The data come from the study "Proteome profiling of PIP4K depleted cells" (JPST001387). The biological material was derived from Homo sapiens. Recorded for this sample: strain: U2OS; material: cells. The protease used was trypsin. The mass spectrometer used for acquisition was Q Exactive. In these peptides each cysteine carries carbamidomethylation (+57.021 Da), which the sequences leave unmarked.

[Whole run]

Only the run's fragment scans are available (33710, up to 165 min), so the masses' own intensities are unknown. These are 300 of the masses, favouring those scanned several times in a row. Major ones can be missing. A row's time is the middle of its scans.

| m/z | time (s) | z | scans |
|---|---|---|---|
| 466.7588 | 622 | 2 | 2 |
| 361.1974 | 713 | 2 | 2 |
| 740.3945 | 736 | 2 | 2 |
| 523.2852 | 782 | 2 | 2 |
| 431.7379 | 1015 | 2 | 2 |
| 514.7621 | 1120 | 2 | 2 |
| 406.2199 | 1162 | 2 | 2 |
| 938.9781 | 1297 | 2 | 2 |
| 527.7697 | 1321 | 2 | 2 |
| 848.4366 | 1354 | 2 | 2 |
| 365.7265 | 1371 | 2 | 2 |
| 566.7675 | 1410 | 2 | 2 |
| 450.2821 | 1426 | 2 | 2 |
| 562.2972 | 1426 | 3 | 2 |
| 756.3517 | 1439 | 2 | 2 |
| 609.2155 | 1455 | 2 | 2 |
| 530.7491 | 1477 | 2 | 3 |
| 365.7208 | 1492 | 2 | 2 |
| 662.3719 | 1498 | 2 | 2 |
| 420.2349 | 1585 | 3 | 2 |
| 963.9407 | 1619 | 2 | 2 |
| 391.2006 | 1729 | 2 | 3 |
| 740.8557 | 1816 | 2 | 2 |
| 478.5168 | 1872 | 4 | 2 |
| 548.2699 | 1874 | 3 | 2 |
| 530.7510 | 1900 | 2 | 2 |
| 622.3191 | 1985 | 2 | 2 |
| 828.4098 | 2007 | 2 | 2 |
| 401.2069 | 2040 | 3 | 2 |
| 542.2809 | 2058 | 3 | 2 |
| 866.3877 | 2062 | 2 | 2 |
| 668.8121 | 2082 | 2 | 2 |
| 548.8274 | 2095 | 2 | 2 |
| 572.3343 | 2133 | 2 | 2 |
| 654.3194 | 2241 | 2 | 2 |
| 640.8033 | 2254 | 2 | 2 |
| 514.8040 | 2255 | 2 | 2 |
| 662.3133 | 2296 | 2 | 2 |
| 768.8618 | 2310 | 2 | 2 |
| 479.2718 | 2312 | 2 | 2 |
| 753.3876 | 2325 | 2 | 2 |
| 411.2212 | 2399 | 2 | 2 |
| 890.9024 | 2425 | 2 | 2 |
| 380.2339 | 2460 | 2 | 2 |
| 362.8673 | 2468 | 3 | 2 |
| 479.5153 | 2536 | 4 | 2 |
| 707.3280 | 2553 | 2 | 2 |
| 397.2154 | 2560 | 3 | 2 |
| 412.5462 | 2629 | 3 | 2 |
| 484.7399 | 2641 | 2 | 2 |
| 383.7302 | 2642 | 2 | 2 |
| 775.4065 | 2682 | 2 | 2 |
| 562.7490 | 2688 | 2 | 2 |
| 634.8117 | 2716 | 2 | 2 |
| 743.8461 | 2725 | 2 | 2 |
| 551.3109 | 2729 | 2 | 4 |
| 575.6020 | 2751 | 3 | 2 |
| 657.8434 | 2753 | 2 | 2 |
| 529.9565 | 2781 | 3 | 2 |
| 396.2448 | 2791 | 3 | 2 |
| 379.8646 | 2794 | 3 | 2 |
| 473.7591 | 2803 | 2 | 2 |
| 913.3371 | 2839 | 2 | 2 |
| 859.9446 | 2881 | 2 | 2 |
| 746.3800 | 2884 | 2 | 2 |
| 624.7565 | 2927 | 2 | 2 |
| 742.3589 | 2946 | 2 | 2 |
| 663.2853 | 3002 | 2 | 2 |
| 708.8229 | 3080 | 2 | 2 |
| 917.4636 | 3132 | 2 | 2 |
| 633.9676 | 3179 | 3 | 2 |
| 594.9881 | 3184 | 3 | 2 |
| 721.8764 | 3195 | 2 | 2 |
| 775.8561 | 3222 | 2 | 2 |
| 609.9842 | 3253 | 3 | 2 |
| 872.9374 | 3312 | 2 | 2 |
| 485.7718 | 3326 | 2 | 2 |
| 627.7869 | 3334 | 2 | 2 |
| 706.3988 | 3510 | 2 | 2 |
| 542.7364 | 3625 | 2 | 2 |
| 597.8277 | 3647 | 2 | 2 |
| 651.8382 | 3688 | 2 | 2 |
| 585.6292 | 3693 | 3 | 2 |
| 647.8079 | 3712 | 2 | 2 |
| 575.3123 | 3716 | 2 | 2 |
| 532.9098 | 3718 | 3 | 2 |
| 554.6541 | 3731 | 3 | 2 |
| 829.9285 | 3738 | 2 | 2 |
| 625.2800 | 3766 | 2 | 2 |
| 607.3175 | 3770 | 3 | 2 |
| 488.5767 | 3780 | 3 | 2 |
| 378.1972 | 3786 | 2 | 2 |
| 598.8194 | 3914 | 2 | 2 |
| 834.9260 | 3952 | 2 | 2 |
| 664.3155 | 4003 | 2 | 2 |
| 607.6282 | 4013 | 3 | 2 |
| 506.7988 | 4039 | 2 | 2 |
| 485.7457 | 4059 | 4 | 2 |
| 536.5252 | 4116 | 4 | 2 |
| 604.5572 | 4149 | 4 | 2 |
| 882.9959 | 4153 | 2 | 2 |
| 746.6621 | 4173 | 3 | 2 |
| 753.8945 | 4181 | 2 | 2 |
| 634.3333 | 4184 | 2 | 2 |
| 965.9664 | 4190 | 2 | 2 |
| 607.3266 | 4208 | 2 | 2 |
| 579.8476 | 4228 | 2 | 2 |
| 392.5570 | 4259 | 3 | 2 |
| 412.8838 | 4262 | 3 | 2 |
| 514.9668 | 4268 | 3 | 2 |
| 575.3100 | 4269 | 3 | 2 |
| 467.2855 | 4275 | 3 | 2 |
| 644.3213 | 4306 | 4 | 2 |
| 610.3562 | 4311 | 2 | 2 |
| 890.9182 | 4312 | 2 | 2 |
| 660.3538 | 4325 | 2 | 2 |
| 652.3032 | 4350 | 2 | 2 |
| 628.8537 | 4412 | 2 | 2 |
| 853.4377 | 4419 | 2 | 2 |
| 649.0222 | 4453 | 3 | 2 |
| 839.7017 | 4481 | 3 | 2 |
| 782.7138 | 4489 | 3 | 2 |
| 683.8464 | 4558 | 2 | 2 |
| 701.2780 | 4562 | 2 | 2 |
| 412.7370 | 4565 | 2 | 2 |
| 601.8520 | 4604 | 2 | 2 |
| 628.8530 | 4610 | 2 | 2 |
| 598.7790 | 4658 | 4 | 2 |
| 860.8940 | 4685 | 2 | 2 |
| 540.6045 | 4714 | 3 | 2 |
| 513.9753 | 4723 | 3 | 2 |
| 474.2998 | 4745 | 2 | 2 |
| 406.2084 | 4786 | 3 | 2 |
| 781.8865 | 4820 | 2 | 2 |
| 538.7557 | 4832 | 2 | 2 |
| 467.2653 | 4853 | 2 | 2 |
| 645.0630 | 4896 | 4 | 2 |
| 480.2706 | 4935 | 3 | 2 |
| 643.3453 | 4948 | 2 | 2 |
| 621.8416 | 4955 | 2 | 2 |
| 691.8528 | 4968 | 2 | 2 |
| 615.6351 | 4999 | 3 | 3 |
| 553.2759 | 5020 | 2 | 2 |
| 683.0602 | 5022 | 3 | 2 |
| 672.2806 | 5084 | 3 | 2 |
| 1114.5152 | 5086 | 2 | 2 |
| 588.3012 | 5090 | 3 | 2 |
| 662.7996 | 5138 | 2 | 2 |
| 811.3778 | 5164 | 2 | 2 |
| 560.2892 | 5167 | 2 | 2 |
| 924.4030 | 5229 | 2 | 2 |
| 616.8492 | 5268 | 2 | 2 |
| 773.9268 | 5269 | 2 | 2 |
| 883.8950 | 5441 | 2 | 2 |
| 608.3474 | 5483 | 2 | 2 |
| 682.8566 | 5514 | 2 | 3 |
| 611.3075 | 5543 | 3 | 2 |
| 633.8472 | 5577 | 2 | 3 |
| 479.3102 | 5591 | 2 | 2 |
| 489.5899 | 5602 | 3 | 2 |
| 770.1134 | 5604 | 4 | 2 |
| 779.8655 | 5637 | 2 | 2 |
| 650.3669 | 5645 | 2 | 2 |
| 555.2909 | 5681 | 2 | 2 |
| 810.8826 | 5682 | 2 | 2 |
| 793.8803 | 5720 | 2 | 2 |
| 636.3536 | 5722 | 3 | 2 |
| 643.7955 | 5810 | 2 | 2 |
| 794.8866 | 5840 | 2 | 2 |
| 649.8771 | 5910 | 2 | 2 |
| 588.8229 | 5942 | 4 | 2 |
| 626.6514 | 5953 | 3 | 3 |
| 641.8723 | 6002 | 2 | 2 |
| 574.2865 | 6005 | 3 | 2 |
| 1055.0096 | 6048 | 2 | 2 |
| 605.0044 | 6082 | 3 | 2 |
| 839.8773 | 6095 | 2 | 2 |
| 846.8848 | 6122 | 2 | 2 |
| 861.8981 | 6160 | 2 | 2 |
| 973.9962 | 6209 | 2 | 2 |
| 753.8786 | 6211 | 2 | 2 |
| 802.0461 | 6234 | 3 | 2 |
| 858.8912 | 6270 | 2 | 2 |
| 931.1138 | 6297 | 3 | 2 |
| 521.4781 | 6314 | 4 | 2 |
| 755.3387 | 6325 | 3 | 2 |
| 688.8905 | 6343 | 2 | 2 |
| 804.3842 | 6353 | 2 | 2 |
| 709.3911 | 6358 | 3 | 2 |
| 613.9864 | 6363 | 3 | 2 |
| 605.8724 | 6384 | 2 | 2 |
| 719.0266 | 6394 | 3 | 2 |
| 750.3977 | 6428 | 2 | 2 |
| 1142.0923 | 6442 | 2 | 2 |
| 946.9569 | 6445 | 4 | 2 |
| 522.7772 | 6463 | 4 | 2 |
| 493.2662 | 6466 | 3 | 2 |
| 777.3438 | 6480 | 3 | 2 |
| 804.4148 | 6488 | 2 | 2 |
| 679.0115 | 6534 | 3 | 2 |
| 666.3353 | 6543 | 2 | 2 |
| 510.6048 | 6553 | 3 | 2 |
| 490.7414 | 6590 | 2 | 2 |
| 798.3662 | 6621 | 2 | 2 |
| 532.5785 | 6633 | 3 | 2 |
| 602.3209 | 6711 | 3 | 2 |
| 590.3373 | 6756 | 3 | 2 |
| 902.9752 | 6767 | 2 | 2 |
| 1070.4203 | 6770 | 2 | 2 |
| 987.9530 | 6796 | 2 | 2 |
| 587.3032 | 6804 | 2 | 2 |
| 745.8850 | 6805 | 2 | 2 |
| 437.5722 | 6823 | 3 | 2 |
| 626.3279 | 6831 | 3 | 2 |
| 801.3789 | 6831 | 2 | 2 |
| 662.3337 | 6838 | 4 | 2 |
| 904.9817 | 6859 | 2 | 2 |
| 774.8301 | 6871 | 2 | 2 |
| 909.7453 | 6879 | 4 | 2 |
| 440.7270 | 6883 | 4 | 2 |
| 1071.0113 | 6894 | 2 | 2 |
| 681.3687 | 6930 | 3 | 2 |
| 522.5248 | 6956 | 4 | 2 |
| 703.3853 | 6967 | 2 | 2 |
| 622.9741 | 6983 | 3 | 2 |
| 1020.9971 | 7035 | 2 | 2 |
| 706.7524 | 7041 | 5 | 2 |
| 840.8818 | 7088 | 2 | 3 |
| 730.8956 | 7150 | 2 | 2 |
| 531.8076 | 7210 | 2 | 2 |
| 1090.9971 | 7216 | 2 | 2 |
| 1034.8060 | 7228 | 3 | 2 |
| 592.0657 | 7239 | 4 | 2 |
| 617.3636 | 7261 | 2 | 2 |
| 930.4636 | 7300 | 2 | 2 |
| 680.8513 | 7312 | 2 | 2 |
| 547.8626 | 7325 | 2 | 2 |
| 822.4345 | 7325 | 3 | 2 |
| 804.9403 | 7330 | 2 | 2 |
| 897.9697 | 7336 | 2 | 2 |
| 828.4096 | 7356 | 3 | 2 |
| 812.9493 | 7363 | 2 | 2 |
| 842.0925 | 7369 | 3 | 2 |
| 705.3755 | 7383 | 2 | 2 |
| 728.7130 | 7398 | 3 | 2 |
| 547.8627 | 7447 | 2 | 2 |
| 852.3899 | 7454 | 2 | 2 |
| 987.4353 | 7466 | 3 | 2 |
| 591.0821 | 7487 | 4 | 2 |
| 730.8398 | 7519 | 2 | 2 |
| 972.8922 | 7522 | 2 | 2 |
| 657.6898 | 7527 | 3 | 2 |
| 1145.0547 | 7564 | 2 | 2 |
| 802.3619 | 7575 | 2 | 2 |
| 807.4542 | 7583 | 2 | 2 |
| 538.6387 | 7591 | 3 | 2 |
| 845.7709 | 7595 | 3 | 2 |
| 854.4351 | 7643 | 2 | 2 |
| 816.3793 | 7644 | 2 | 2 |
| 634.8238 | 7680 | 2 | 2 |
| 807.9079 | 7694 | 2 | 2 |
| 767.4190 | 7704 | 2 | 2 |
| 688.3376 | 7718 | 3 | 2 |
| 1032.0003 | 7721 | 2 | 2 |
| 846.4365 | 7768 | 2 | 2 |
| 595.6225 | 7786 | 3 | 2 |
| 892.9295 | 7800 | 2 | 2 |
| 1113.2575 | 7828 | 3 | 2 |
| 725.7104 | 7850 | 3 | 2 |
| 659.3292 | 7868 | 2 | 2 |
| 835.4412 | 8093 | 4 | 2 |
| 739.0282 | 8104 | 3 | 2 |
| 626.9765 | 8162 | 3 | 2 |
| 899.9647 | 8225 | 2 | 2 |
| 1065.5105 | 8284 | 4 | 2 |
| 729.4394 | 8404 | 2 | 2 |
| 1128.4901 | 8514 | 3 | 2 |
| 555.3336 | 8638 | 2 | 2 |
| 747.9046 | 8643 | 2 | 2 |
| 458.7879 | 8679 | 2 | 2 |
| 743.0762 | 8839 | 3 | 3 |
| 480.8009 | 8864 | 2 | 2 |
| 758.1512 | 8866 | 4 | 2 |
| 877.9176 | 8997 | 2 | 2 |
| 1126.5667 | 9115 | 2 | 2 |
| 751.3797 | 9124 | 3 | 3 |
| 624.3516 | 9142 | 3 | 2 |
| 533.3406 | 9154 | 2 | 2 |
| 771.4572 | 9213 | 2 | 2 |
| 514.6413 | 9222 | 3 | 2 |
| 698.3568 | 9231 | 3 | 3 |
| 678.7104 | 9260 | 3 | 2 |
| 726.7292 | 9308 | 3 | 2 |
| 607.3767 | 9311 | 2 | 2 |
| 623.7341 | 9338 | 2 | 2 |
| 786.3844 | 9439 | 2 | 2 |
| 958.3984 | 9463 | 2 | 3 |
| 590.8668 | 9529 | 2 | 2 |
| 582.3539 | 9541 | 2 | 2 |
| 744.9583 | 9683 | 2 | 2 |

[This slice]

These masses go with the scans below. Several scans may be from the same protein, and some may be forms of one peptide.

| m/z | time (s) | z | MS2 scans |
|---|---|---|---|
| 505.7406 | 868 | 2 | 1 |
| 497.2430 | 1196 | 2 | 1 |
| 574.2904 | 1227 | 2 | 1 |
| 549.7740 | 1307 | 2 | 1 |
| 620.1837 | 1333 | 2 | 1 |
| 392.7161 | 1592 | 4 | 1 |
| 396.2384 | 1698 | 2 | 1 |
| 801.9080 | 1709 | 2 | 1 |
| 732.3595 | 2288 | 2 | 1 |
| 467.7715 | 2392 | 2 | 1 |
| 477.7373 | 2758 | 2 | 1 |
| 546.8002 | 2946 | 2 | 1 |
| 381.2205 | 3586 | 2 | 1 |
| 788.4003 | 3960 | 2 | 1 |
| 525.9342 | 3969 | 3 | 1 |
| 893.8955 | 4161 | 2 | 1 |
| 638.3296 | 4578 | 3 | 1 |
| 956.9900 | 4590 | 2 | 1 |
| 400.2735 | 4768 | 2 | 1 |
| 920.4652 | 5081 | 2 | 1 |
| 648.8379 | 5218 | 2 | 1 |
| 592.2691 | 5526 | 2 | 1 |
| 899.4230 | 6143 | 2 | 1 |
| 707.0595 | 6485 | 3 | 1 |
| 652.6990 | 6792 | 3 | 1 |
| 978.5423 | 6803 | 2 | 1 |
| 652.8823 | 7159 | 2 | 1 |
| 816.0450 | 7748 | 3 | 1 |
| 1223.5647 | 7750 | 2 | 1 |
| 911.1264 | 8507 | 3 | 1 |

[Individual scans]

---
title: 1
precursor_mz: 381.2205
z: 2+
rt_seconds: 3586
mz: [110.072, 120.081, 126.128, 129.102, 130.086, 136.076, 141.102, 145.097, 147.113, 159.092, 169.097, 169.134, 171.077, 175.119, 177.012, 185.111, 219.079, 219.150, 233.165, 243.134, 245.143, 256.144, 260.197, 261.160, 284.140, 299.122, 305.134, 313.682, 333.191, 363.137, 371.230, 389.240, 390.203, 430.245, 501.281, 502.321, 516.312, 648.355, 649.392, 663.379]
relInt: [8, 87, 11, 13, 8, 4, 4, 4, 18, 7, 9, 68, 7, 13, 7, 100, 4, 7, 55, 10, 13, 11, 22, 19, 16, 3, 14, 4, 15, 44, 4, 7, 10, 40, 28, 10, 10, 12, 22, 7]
Potential peptides:
  LFAAPSR | 0.90
Protein: A-type voltage-gated potassium channel KCND1 (KCND1, Q9NSA2) (or a close relative)
Fragment matches:
175.119  y1
430.245  y4
501.281  y5
648.355  y6
261.160  b2
233.165  a2
120.081  immonium F

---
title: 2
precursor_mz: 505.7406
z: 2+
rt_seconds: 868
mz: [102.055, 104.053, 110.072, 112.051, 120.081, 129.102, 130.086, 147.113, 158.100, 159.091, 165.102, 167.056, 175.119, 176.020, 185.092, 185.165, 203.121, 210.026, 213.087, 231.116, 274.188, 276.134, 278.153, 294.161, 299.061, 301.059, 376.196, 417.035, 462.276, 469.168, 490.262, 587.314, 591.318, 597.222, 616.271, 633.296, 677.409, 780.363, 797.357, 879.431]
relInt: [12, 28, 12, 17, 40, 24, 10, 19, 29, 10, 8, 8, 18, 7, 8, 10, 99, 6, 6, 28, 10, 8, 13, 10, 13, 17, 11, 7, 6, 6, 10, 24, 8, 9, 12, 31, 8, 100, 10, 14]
Potential peptides:
  MVFQENSR | 0.99
Protein: Tyrosine-protein phosphatase non-receptor type 11 (PTPN11, Q06124)
Fragment matches:
175.119  y1
376.196  y3
633.296  y5
780.363  y6
879.431  y7
231.116  b2
616.271  y5-NH3
203.121  a2
276.134  int(FQ)
102.055  immonium E
104.053  immonium M
120.081  immonium F
Likely interfering peptide: DTHDQLSEPSEVR, 3+, precursor 504.90. Ions: y2 274.188, b4 469.168, y4 490.262, y5 587.314, b5 597.222

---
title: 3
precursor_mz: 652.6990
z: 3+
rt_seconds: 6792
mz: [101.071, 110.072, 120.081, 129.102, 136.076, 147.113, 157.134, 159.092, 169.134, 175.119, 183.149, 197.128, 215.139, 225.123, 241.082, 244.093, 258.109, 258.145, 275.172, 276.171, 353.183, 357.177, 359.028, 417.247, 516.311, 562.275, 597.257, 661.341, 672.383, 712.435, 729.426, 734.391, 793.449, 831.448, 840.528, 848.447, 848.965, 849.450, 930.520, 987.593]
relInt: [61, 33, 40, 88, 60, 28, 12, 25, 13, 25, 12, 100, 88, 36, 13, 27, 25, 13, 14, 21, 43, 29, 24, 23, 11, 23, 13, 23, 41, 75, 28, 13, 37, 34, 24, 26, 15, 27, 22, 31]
Potential peptides:
  ELQELNELFKPVVAAQK | 0.99
Protein: Zinc finger CCCH domain-containing protein 15 (ZC3H15, Q8WU90)
Fragment matches:
147.113  y1
275.172  y2
417.247  y4
516.311  y5
712.435  y7
840.528  y8
987.593  y9
672.383  y12(2+)
793.449  y14(2+)
129.102  y1-H2O
258.145  y2-NH3
848.965  y15-NH3(2+)
225.123  b2-H2O
353.183  b3-H2O
215.139  a2
169.134  int(PV-CO)
197.128  int(PV)
244.093  int(NE)
258.109  int(QE)
276.171  int(FK)
357.177  int(ELN)
101.071  immonium Q
120.081  immonium F

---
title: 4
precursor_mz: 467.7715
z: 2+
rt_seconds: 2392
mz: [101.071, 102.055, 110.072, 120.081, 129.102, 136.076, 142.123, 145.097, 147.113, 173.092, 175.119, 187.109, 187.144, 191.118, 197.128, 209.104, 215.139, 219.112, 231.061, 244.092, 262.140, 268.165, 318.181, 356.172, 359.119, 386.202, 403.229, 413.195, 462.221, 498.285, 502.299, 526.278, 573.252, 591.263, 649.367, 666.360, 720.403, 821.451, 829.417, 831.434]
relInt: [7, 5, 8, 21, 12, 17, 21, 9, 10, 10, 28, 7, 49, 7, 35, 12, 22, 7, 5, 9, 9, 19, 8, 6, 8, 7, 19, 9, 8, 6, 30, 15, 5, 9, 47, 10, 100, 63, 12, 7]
Potential peptides:
  ITAFVVER | 0.99
Protein: Very long-chain specific acyl-CoA dehydrogenase, mitochondrial (ACADVL, P49748)
Fragment matches:
175.119  y1
403.229  y3
502.299  y4
649.367  y5
720.403  y6
821.451  y7
215.139  b2
386.202  y3-NH3
197.128  b2-H2O
268.165  b3-H2O
187.144  a2
145.097  int(TA-CO)
173.092  int(TA)
191.118  int(AF-CO)
219.112  int(AF)
318.181  int(AFV)
102.055  immonium E
120.081  immonium F

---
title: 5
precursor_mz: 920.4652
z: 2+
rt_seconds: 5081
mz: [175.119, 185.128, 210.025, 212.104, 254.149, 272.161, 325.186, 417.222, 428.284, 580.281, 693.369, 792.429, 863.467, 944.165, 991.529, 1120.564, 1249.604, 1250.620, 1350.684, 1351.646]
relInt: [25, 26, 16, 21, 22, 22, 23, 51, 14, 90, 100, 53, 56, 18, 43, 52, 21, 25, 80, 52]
Potential peptides:
  LASAFTEEQAVLYNQR | 0.99
Protein: Signal recognition particle subunit SRP68 (SRP68, Q9UHB9)
Fragment matches:
175.119  y1
417.222  y3
580.281  y4
693.369  y5
792.429  y6
863.467  y7
991.529  y8
1120.564  y9
1249.604  y10
1350.684  y11
185.128  b2
272.161  b3
254.149  b3-H2O
325.186  b4-H2O

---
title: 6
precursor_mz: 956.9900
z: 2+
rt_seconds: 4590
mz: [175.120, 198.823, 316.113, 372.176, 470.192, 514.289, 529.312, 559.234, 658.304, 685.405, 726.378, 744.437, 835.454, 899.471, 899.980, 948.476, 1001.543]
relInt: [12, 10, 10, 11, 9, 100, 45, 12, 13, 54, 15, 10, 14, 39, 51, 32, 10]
Potential peptides:
  DEATAAVIDLNDRPIGSR | 0.90
Protein: RNA-binding protein 12 (RBM12, Q9NTZ6)
Fragment matches:
175.120  y1
529.312  y5
685.405  y6
514.289  y9(2+)
899.471  y17(2+)
316.113  b3
559.234  b6
658.304  b7
470.192  b5-H2O
948.476  p-NH3(2+)
899.980  y17(2+) M+1

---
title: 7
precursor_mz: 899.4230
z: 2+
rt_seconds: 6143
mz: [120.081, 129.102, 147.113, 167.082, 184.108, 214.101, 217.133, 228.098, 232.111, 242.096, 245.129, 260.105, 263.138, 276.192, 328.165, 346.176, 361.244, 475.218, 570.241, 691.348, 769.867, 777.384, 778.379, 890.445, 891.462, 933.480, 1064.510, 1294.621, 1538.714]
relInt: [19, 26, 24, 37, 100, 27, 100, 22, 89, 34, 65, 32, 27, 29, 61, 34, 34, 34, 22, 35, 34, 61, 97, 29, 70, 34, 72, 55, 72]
Potential peptides:
  QMPFTEMSEENITIK | 0.90
Protein: DNA mismatch repair protein Msh2 (MSH2, P43246)
Fragment matches:
147.113  y1
361.244  y3
933.480  y8
1064.510  y9
1294.621  y11
1538.714  y13
769.867  y13(2+)
260.105  b2
129.102  y1-H2O
242.096  b2-H2O
232.111  a2
328.165  int(PFT-H2O)
346.176  int(PFT)
475.218  int(PFTE)
120.081  immonium F

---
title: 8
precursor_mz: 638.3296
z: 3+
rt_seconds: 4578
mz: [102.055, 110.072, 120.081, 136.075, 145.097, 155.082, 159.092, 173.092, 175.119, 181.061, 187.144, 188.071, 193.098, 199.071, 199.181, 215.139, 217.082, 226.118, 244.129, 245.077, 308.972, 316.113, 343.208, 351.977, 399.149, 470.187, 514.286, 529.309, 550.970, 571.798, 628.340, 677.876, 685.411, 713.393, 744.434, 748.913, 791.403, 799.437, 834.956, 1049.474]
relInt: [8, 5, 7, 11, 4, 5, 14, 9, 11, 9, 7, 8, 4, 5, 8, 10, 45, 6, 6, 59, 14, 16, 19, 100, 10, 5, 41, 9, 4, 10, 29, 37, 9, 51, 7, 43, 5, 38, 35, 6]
The same neutral mass as scan 6, in a different charge state and at about the same time. Shared peaks include scan 6's b3, y1, y5, y6 and y9(2+).
Potential peptides:
  DEATAAVIDLNDRPIGSR | 0.99
Protein: RNA-binding protein 12 (RBM12, Q9NTZ6)
Fragment matches:
175.119  y1
529.309  y5
685.411  y6
343.208  y6(2+)
514.286  y9(2+)
571.798  y10(2+)
628.340  y11(2+)
677.876  y12(2+)
713.393  y13(2+)
748.913  y14(2+)
799.437  y15(2+)
834.956  y16(2+)
245.077  b2
316.113  b3
399.149  b4-H2O
470.187  b5-H2O
217.082  a2
145.097  int(AT-CO)
155.082  int(AT-H2O)
173.092  int(AT)
226.118  int(ATA-H2O)
244.129  int(ATA)
102.055  immonium E

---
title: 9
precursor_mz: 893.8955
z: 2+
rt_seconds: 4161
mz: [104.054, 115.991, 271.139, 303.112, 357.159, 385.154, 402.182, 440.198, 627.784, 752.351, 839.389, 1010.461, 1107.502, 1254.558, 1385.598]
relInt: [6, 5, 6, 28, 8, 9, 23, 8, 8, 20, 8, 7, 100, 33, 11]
Potential peptides:
  MNGVMFPGNSPSYTER | 0.90
Protein: Serine/threonine-protein phosphatase 4 regulatory subunit 2 (PPP4R2, Q9NY27)
Fragment matches:
752.351  y6
839.389  y7
1010.461  y9
1107.502  y10
1254.558  y11
627.784  y11(2+)
1385.598  y12
303.112  b3
402.182  b4
385.154  b4-NH3
271.139  int(NGV)
104.054  immonium M

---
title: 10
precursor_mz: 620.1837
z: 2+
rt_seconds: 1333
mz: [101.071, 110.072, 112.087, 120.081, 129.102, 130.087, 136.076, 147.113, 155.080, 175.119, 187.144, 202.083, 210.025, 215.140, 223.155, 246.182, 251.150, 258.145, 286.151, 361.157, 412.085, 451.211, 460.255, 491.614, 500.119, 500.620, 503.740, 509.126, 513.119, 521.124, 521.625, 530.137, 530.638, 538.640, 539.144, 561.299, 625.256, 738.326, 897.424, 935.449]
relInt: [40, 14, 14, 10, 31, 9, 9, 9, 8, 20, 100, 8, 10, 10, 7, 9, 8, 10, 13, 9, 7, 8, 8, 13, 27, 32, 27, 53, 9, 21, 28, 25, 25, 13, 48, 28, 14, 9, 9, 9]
Potential peptides: no confident match

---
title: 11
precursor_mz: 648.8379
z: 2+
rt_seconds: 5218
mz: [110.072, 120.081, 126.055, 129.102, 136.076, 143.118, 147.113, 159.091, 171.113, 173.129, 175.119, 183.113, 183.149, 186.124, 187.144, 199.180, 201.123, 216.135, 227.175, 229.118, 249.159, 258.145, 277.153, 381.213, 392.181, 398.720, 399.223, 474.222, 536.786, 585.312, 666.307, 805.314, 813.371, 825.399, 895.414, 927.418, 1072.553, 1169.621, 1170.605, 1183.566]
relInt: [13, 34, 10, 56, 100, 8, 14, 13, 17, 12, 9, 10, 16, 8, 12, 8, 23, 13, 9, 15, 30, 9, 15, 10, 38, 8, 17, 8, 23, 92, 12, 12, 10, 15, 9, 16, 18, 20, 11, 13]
Potential peptides:
  IGSTIDDTISKF | 0.85
  none of these | 0.15
Protein: Clathrin interactor 1 (CLINT1, Q14677)
Fragment matches:
381.213  y3
825.399  y7
171.113  b2
258.145  b3
277.153  y2-NH3
143.118  a2
120.081  immonium F

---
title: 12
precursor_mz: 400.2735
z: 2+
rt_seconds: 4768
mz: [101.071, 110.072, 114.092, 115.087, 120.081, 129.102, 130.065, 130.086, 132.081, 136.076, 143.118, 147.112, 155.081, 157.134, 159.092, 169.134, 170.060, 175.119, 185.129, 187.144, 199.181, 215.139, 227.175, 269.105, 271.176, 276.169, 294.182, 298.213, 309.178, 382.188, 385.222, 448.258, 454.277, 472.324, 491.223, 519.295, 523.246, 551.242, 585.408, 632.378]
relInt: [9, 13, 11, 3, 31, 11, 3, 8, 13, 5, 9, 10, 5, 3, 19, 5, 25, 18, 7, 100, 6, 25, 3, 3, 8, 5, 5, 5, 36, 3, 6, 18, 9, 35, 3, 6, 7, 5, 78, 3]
Potential peptides:
  TLLAILR | 0.60
  none of these | 0.40
Protein: DNA replication licensing factor MCM7 (MCM7, P33993) (or a close relative), if the peptide is right
Fragment matches:
175.119  y1
472.324  y4
585.408  y5
215.139  b2
271.176  y2-NH3
187.144  a2
157.134  int(LA-CO)
185.129  int(LA)
199.181  int(LL-CO)
227.175  int(LL)
298.213  int(LLA)

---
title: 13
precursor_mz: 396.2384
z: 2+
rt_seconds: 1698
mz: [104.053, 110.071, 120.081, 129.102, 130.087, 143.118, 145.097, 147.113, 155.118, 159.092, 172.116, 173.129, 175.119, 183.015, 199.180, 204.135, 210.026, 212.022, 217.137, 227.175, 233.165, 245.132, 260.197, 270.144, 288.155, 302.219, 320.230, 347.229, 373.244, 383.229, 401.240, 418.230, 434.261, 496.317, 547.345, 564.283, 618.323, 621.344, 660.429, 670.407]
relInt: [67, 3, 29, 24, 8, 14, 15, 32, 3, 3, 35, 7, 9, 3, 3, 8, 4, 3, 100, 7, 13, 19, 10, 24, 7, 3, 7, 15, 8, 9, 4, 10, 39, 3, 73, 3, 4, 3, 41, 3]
Potential peptides:
  MLISSIK | 0.99
Protein: Inositol monophosphatase 1 (IMPA1, P29218)
Fragment matches:
147.113  y1
260.197  y2
347.229  y3
434.261  y4
547.345  y5
660.429  y6
245.132  b2
129.102  y1-H2O
130.087  y1-NH3
217.137  a2
199.180  int(LI-CO)
227.175  int(LI)
270.144  int(ISS-H2O)
288.155  int(ISS)
401.240  int(LISS)
104.053  immonium M

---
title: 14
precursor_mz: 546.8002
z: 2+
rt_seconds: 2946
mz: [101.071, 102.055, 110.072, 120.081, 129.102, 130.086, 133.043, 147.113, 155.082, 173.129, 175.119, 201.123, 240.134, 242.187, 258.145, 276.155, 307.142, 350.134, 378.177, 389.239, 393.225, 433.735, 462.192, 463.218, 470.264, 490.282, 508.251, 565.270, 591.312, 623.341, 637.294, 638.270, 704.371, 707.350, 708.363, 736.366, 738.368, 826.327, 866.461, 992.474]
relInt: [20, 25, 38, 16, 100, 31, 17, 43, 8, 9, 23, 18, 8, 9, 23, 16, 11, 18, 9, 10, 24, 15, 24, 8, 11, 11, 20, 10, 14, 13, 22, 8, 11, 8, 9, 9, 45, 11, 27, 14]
Potential peptides:
  (+42.01)-ALKDYALEK | 0.99
Protein: DNA replication licensing factor MCM7 (MCM7, P33993)
Fragment matches:
147.113  y1
276.155  y2
389.239  y3
623.341  y5
738.368  y6
866.461  y7
433.735  y7(2+)
490.282  y8(2+)
470.264  b4
129.102  y1-H2O
130.086  y1-NH3
258.145  y2-H2O
350.134  int(DYA)
463.218  int(DYAL)
102.055  immonium E

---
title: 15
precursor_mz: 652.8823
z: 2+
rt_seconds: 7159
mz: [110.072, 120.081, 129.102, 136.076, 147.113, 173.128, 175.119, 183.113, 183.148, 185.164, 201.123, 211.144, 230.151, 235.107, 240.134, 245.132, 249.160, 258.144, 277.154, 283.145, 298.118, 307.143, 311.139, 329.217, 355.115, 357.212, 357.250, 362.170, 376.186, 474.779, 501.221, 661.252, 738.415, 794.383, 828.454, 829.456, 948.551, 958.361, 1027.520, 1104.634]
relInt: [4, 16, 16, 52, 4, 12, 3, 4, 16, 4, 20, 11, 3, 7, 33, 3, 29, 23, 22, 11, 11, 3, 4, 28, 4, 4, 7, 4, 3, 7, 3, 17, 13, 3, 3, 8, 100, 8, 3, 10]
Potential peptides:
  VTGVPLSYLLSR | 0.90
Protein: DNA polymerase delta catalytic subunit (POLD1, P28340)
Fragment matches:
175.119  y1
738.415  y6
948.551  y8
474.779  y8(2+)
1104.634  y10
201.123  b2
258.144  b3
357.212  b4
183.113  b2-H2O
240.134  b3-H2O
173.128  a2
230.151  a3
329.217  a4
183.148  int(PL-CO)
211.144  int(PL)
249.160  int(YL-CO)
277.154  int(YL)
136.076  immonium Y

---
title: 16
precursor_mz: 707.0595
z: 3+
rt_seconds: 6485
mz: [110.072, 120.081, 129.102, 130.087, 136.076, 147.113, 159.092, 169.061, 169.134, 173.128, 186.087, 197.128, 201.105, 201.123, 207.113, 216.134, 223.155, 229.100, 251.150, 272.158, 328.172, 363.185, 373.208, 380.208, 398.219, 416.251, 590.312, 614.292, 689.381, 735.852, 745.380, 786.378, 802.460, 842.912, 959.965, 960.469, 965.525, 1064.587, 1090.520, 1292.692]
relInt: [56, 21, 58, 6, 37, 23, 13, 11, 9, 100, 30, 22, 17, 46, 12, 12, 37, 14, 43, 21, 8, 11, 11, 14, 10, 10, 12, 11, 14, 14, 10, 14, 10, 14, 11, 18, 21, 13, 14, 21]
Potential peptides:
  HLFLTSKPMVYLVNLSEK | 0.99
Protein: Obg-like ATPase 1 (OLA1, Q9NTK5)
Fragment matches:
147.113  y1
363.185  y3
590.312  y5
689.381  y6
802.460  y7
965.525  y8
1064.587  y9
1292.692  y11
251.150  b2
398.219  b3
129.102  y1-H2O
130.087  y1-NH3
380.208  b3-H2O
223.155  a2
173.128  int(LS-CO)
201.105  int(PM-CO)
201.123  int(LS)
216.134  int(SK)
229.100  int(PM)
110.072  immonium H
120.081  immonium F
136.076  immonium Y

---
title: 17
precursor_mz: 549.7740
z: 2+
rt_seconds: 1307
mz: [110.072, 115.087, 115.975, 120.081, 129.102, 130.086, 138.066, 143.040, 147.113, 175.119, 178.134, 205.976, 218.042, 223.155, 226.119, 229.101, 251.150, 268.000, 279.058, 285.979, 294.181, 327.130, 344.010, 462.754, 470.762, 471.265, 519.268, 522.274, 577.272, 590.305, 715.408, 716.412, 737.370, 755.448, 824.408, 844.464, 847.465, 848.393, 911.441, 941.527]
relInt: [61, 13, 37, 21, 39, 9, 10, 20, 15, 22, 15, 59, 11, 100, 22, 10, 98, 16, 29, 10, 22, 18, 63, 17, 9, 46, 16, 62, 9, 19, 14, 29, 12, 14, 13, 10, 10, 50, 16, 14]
Potential peptides:
  HLPNDPMFK | 0.99
Protein: Citrate synthase, mitochondrial (CS, O75390)
Fragment matches:
147.113  y1
294.181  y2
522.274  y4
848.393  y7
251.150  b2
577.272  b5
129.102  y1-H2O
130.086  y1-NH3
223.155  a2
229.101  int(PM)
327.130  int(PND)
110.072  immonium H
120.081  immonium F
Likely interfering peptide: TSSSFAAAMAR, 2+, precursor 550.26. Ions: y1 175.119, y5 519.268, y6 590.305, y7 737.370, y8 824.408, y9 911.441

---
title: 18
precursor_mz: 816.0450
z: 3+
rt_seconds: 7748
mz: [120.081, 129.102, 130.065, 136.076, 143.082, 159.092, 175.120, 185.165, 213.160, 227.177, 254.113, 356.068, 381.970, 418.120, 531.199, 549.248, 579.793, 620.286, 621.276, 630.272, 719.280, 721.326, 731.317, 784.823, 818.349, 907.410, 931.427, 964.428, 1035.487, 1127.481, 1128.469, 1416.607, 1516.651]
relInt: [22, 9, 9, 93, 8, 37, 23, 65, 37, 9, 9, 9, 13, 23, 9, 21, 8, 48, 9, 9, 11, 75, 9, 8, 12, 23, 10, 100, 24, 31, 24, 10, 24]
Potential peptides:
  LVTSPCCIVTSTYGWTANMER | 0.99
Protein: Heat shock protein HSP 90-alpha (HSP90AA1, P07900)
Fragment matches:
175.120  y1
549.248  y4
620.286  y5
721.326  y6
907.410  y7
964.428  y8
1127.481  y9
1416.607  y12
213.160  b2
818.349  b7
931.427  b8
185.165  a2
418.120  int(PCC)
630.272  int(PCCIV)
731.317  int(PCCIVT)
136.076  immonium Y
159.092  immonium W

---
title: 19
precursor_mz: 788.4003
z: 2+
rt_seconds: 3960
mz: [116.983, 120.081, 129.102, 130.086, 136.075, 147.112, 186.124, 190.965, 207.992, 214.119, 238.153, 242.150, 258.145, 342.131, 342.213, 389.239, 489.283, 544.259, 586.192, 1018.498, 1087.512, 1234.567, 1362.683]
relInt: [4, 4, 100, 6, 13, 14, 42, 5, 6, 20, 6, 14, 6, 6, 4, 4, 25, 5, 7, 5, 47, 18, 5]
Potential peptides:
  NVKFPDEDEILEK | 0.90
Protein: Eukaryotic translation initiation factor 2 subunit 2 (EIF2S2, P20042)
Fragment matches:
147.112  y1
389.239  y3
1087.512  y9
544.259  y9(2+)
1234.567  y10
1362.683  y11
214.119  b2
342.213  b3
489.283  b4
129.102  y1-H2O
130.086  y1-NH3
258.145  y2-H2O
186.124  a2
342.131  int(PDE)
120.081  immonium F

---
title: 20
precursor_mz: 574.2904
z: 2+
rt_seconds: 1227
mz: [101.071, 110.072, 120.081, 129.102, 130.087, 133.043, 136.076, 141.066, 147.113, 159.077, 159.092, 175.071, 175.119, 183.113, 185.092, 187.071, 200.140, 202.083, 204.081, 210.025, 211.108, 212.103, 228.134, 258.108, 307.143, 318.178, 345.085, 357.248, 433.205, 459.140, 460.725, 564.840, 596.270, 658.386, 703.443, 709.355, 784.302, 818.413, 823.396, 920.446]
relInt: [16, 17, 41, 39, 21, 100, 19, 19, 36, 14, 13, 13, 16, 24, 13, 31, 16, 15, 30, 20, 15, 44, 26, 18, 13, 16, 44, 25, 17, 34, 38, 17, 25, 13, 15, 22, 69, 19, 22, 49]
Potential peptides:
  LNPNLYDNGK | 0.99
Protein: (E3-independent) E2 ubiquitin-conjugating enzyme (UBE2O, Q9C0C9)
Fragment matches:
147.113  y1
318.178  y3
433.205  y4
596.270  y5
709.355  y6
823.396  y7
920.446  y8
460.725  y8(2+)
228.134  b2
129.102  y1-H2O
130.087  y1-NH3
211.108  b2-NH3
200.140  a2
136.076  immonium Y

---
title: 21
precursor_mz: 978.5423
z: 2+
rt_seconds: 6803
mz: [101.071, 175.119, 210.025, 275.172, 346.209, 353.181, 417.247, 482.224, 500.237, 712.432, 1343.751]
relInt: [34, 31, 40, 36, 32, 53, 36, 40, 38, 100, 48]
Same neutral mass as scan 3, at another charge and at about the same time. Shared peaks include that scan's y2, y4 and y7.
Potential peptides:
  ELQELNELFKPVVAAQK | 0.90
Protein: Zinc finger CCCH domain-containing protein 15 (ZC3H15, Q8WU90)
Fragment matches:
275.172  y2
346.209  y3
417.247  y4
712.432  y7
1343.751  y12
500.237  b4
353.181  b3-H2O
482.224  b4-H2O
101.071  immonium Q

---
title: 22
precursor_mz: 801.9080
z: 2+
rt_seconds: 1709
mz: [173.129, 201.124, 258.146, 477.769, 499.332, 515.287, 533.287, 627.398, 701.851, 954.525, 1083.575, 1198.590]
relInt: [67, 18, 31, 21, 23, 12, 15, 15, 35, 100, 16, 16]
Potential peptides:
  SLGFDEPTEQPVRK | 0.99
Protein: Jupiter microtubule associated homolog 1 (JPT1, Q9UK76)
Fragment matches:
499.332  y4
627.398  y5
954.525  y8
477.769  y8(2+)
1083.575  y9
1198.590  y10
701.851  y12(2+)
201.124  b2
258.146  b3
533.287  y9-H2O(2+)
173.129  a2

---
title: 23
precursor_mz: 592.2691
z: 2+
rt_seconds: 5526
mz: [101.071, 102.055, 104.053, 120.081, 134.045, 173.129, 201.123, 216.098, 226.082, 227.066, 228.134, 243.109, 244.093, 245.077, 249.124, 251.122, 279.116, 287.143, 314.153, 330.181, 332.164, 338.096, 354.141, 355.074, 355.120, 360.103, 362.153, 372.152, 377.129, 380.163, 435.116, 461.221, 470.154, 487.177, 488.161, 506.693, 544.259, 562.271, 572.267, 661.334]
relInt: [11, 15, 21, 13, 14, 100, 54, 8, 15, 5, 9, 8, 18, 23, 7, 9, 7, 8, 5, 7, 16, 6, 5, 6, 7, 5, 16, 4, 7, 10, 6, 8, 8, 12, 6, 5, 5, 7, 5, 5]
Potential peptides:
  SIMFTVQNED | 0.90
Protein: Interleukin-18 (IL18, Q14116)
Fragment matches:
134.045  y1
377.129  y3
201.123  b2
332.164  b3
245.077  y2-H2O
360.103  y3-NH3
487.177  y4-H2O
488.161  y4-NH3
314.153  b3-H2O
461.221  b4-H2O
562.271  b5-H2O
661.334  b6-H2O
173.129  a2
216.098  int(NE-CO)
226.082  int(NE-H2O)
228.134  int(VQ)
243.109  int(QN)
244.093  int(NE)
249.124  int(FT)
251.122  int(MF-CO)
279.116  int(MF)
354.141  int(QNE-H2O)
362.153  int(MFT-H2O)
372.152  int(QNE)
380.163  int(MFT)
101.071  immonium Q
102.055  immonium E
104.053  immonium M
120.081  immonium F

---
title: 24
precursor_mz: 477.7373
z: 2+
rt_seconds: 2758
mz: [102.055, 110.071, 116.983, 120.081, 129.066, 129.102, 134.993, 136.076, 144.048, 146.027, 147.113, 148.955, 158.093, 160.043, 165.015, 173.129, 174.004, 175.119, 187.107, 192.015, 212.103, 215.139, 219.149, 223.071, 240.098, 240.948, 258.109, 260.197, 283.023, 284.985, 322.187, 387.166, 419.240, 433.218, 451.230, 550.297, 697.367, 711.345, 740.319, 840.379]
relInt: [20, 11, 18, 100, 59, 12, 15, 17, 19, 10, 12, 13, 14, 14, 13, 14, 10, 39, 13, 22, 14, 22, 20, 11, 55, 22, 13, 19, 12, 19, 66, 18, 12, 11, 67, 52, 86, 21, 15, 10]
Potential peptides:
  EQFVEFR | 0.99
Protein: Calumenin (CALU, O43852)
Fragment matches:
175.119  y1
322.187  y2
451.230  y3
550.297  y4
697.367  y5
258.109  b2
158.093  y1-NH3
433.218  y3-H2O
240.098  b2-H2O
387.166  b3-H2O
102.055  a1
120.081  immonium F

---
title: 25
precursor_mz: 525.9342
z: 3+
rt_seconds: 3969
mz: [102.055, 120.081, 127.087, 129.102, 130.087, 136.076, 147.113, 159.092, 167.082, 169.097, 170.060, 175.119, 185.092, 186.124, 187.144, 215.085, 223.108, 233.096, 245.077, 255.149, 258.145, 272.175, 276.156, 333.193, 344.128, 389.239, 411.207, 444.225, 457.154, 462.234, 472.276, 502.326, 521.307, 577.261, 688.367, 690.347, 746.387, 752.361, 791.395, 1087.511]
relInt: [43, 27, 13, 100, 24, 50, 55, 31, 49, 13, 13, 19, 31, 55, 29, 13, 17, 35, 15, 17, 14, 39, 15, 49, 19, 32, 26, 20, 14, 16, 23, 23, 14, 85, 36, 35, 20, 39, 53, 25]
Same neutral mass as scan 19, in a different charge state and at about the same time. The peaks in common include that scan's y1, y3 and y9.
Potential peptides:
  NVKFPDEDEILEK | 0.99
Protein: Eukaryotic translation initiation factor 2 subunit 2 (EIF2S2, P20042)
Fragment matches:
147.113  y1
276.156  y2
389.239  y3
502.326  y4
746.387  y6
1087.511  y9
129.102  y1-H2O
130.087  y1-NH3
258.145  y2-H2O
186.124  a2
457.154  int(PDED)
102.055  immonium E
120.081  immonium F

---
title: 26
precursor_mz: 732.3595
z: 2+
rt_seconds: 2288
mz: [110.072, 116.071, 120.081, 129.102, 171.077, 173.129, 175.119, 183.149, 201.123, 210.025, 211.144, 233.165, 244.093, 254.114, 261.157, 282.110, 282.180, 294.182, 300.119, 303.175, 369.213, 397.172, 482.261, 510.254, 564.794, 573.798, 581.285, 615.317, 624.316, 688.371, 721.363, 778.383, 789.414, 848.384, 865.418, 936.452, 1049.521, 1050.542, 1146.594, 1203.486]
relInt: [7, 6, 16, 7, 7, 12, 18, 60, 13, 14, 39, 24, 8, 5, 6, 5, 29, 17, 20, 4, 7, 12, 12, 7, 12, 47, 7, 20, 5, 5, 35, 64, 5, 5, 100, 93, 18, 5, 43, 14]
Potential peptides:
  ESTPLASGPSSFQR | 0.99
Protein: Smoothelin (SMTN, P53814)
Fragment matches:
175.119  y1
303.175  y2
624.316  y5
721.363  y6
778.383  y7
865.418  y8
936.452  y9
1146.594  y11
573.798  y11(2+)
848.384  y8-NH3
564.794  y11-H2O(2+)
615.317  y12-H2O(2+)
300.119  b3-H2O
397.172  b4-H2O
510.254  b5-H2O
581.285  b6-H2O
183.149  int(PL-CO)
211.144  int(PL)
282.180  int(PLA)
369.213  int(PLAS)
120.081  immonium F

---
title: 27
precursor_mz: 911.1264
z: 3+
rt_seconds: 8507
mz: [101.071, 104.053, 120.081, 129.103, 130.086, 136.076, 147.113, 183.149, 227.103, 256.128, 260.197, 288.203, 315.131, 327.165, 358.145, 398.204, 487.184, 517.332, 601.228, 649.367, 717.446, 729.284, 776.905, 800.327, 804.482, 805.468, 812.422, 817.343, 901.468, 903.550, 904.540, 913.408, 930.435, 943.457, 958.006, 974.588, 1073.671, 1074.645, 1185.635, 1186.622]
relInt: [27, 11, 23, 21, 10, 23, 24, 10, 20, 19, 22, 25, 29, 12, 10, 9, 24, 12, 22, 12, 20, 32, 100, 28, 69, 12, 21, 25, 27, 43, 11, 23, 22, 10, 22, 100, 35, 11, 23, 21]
Potential peptides:
  GEQMNSAVLPEMENQVAVSSLSAVIK | 0.90
Protein: DNA mismatch repair protein Msh2 (MSH2, P43246)
Fragment matches:
147.113  y1
260.197  y2
517.332  y5
717.446  y7
804.482  y8
903.550  y9
974.588  y10
1073.671  y11
901.468  y17(2+)
958.006  y18(2+)
315.131  b3
817.343  b8
930.435  b9
129.103  y1-H2O
130.086  y1-NH3
649.367  y13-H2O(2+)
800.327  b8-NH3
913.408  b9-NH3
227.103  int(PE)
358.145  int(PEM)
487.184  int(PEME)
601.228  int(PEMEN)
729.284  int(PEMENQ)
101.071  immonium Q
104.053  immonium M

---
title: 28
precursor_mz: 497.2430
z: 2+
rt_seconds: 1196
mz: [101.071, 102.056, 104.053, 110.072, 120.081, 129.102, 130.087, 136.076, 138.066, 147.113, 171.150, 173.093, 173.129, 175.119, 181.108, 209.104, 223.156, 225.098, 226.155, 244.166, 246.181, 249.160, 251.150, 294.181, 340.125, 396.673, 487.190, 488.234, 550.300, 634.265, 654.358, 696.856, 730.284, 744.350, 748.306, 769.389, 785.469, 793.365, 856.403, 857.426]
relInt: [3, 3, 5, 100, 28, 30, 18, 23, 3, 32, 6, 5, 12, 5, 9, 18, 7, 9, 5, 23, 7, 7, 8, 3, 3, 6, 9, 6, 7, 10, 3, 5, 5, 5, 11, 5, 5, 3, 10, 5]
Potential peptides:
  HSDFFNVK | 0.99
Protein: Small ribosomal subunit protein uS2m (MRPS2, Q9Y399)
Fragment matches:
147.113  y1
246.181  y2
654.358  y5
769.389  y6
225.098  b2
340.125  b3
487.190  b4
634.265  b5
748.306  b6
129.102  y1-H2O
130.087  y1-NH3
488.234  p-H2O(2+)
110.072  immonium H
120.081  immonium F

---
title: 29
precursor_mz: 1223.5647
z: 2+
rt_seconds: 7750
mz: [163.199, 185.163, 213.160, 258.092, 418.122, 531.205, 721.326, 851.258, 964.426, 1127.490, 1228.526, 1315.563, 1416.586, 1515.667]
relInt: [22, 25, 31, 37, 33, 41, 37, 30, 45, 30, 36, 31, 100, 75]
The same neutral mass as scan 18, in a different charge state and at about the same time. Shared peaks include scan 18's b2, y6, y8 and y9.
Potential peptides:
  LVTSPCCIVTSTYGWTANMER | 0.90
Protein: Heat shock protein HSP 90-alpha (HSP90AA1, P07900)
Fragment matches:
721.326  y6
964.426  y8
1127.490  y9
1228.526  y10
1315.563  y11
1515.667  y13
213.160  b2
185.163  a2
418.122  int(PCC)
531.205  int(PCCI)

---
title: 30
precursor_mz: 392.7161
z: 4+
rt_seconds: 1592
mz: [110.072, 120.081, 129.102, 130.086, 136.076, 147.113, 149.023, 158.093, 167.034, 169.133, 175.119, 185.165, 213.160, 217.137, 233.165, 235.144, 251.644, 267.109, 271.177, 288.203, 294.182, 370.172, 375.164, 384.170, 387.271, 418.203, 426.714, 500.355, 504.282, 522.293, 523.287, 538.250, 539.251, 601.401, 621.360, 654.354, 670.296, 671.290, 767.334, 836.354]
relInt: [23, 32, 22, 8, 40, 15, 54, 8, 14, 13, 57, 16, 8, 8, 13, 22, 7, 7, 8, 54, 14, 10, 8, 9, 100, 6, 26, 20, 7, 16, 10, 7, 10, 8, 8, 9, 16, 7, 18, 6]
Potential peptides:
  HEKEDGAISTIVLR | 0.99
Protein: T-complex protein 1 subunit theta (CCT8, P50990)
Fragment matches:
175.119  y1
288.203  y2
387.271  y3
500.355  y4
601.401  y5
267.109  b2
767.334  b7
384.170  b7(2+)
158.093  y1-NH3
271.177  y2-NH3
375.164  b7-H2O(2+)
523.287  p(3+)
185.165  int(IV-CO)
213.160  int(IV)
110.072  immonium H

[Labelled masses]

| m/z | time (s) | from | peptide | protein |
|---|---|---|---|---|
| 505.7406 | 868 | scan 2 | MVFQENSR | PTPN11 |
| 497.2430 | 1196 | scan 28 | HSDFFNVK | MRPS2 |
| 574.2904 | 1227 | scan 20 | LNPNLYDNGK | UBE2O |
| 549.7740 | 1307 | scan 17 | HLPNDPMFK | CS |
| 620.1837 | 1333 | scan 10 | unlabelled | - |
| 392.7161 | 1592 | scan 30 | HEKEDGAISTIVLR | CCT8 |
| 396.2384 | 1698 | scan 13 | MLISSIK | IMPA1 |
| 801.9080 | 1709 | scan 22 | SLGFDEPTEQPVRK | JPT1 |
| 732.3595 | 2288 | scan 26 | ESTPLASGPSSFQR | SMTN |
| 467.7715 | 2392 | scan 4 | ITAFVVER | ACADVL |
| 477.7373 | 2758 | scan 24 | EQFVEFR | CALU |
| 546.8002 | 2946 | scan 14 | (+42.01)-ALKDYALEK | MCM7 |
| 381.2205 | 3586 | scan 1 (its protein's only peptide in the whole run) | LFAAPSR | KCND1 (or a close relative) (rests on one peptide) |
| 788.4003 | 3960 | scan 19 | NVKFPDEDEILEK | EIF2S2 |
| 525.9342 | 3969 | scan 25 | NVKFPDEDEILEK | EIF2S2 |
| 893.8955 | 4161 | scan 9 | MNGVMFPGNSPSYTER | PPP4R2 |
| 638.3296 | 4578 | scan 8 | DEATAAVIDLNDRPIGSR | RBM12 |
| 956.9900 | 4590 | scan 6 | DEATAAVIDLNDRPIGSR | RBM12 |
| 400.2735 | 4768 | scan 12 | TLLAILR (uncertain) | MCM7 (or a close relative), if the peptide is right |
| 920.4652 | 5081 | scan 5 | LASAFTEEQAVLYNQR | SRP68 |
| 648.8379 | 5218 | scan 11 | IGSTIDDTISKF | CLINT1 |
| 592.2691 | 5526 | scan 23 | SIMFTVQNED | IL18 |
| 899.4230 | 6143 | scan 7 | QMPFTEMSEENITIK | MSH2 |
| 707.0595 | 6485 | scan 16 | HLFLTSKPMVYLVNLSEK | OLA1 |
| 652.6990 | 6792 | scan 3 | ELQELNELFKPVVAAQK | ZC3H15 |
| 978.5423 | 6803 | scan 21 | ELQELNELFKPVVAAQK | ZC3H15 |
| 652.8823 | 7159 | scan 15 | VTGVPLSYLLSR | POLD1 |
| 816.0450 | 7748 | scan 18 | LVTSPCCIVTSTYGWTANMER | HSP90AA1 |
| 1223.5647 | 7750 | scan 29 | LVTSPCCIVTSTYGWTANMER | HSP90AA1 |
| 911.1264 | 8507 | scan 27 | GEQMNSAVLPEMENQVAVSSLSAVIK | MSH2 |

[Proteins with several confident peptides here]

- Scans 7 and 27: 2 peptides of DNA mismatch repair protein Msh2 (MSH2, P43246). These scans cover residues 250-275 and 893-907 of its 934 residues.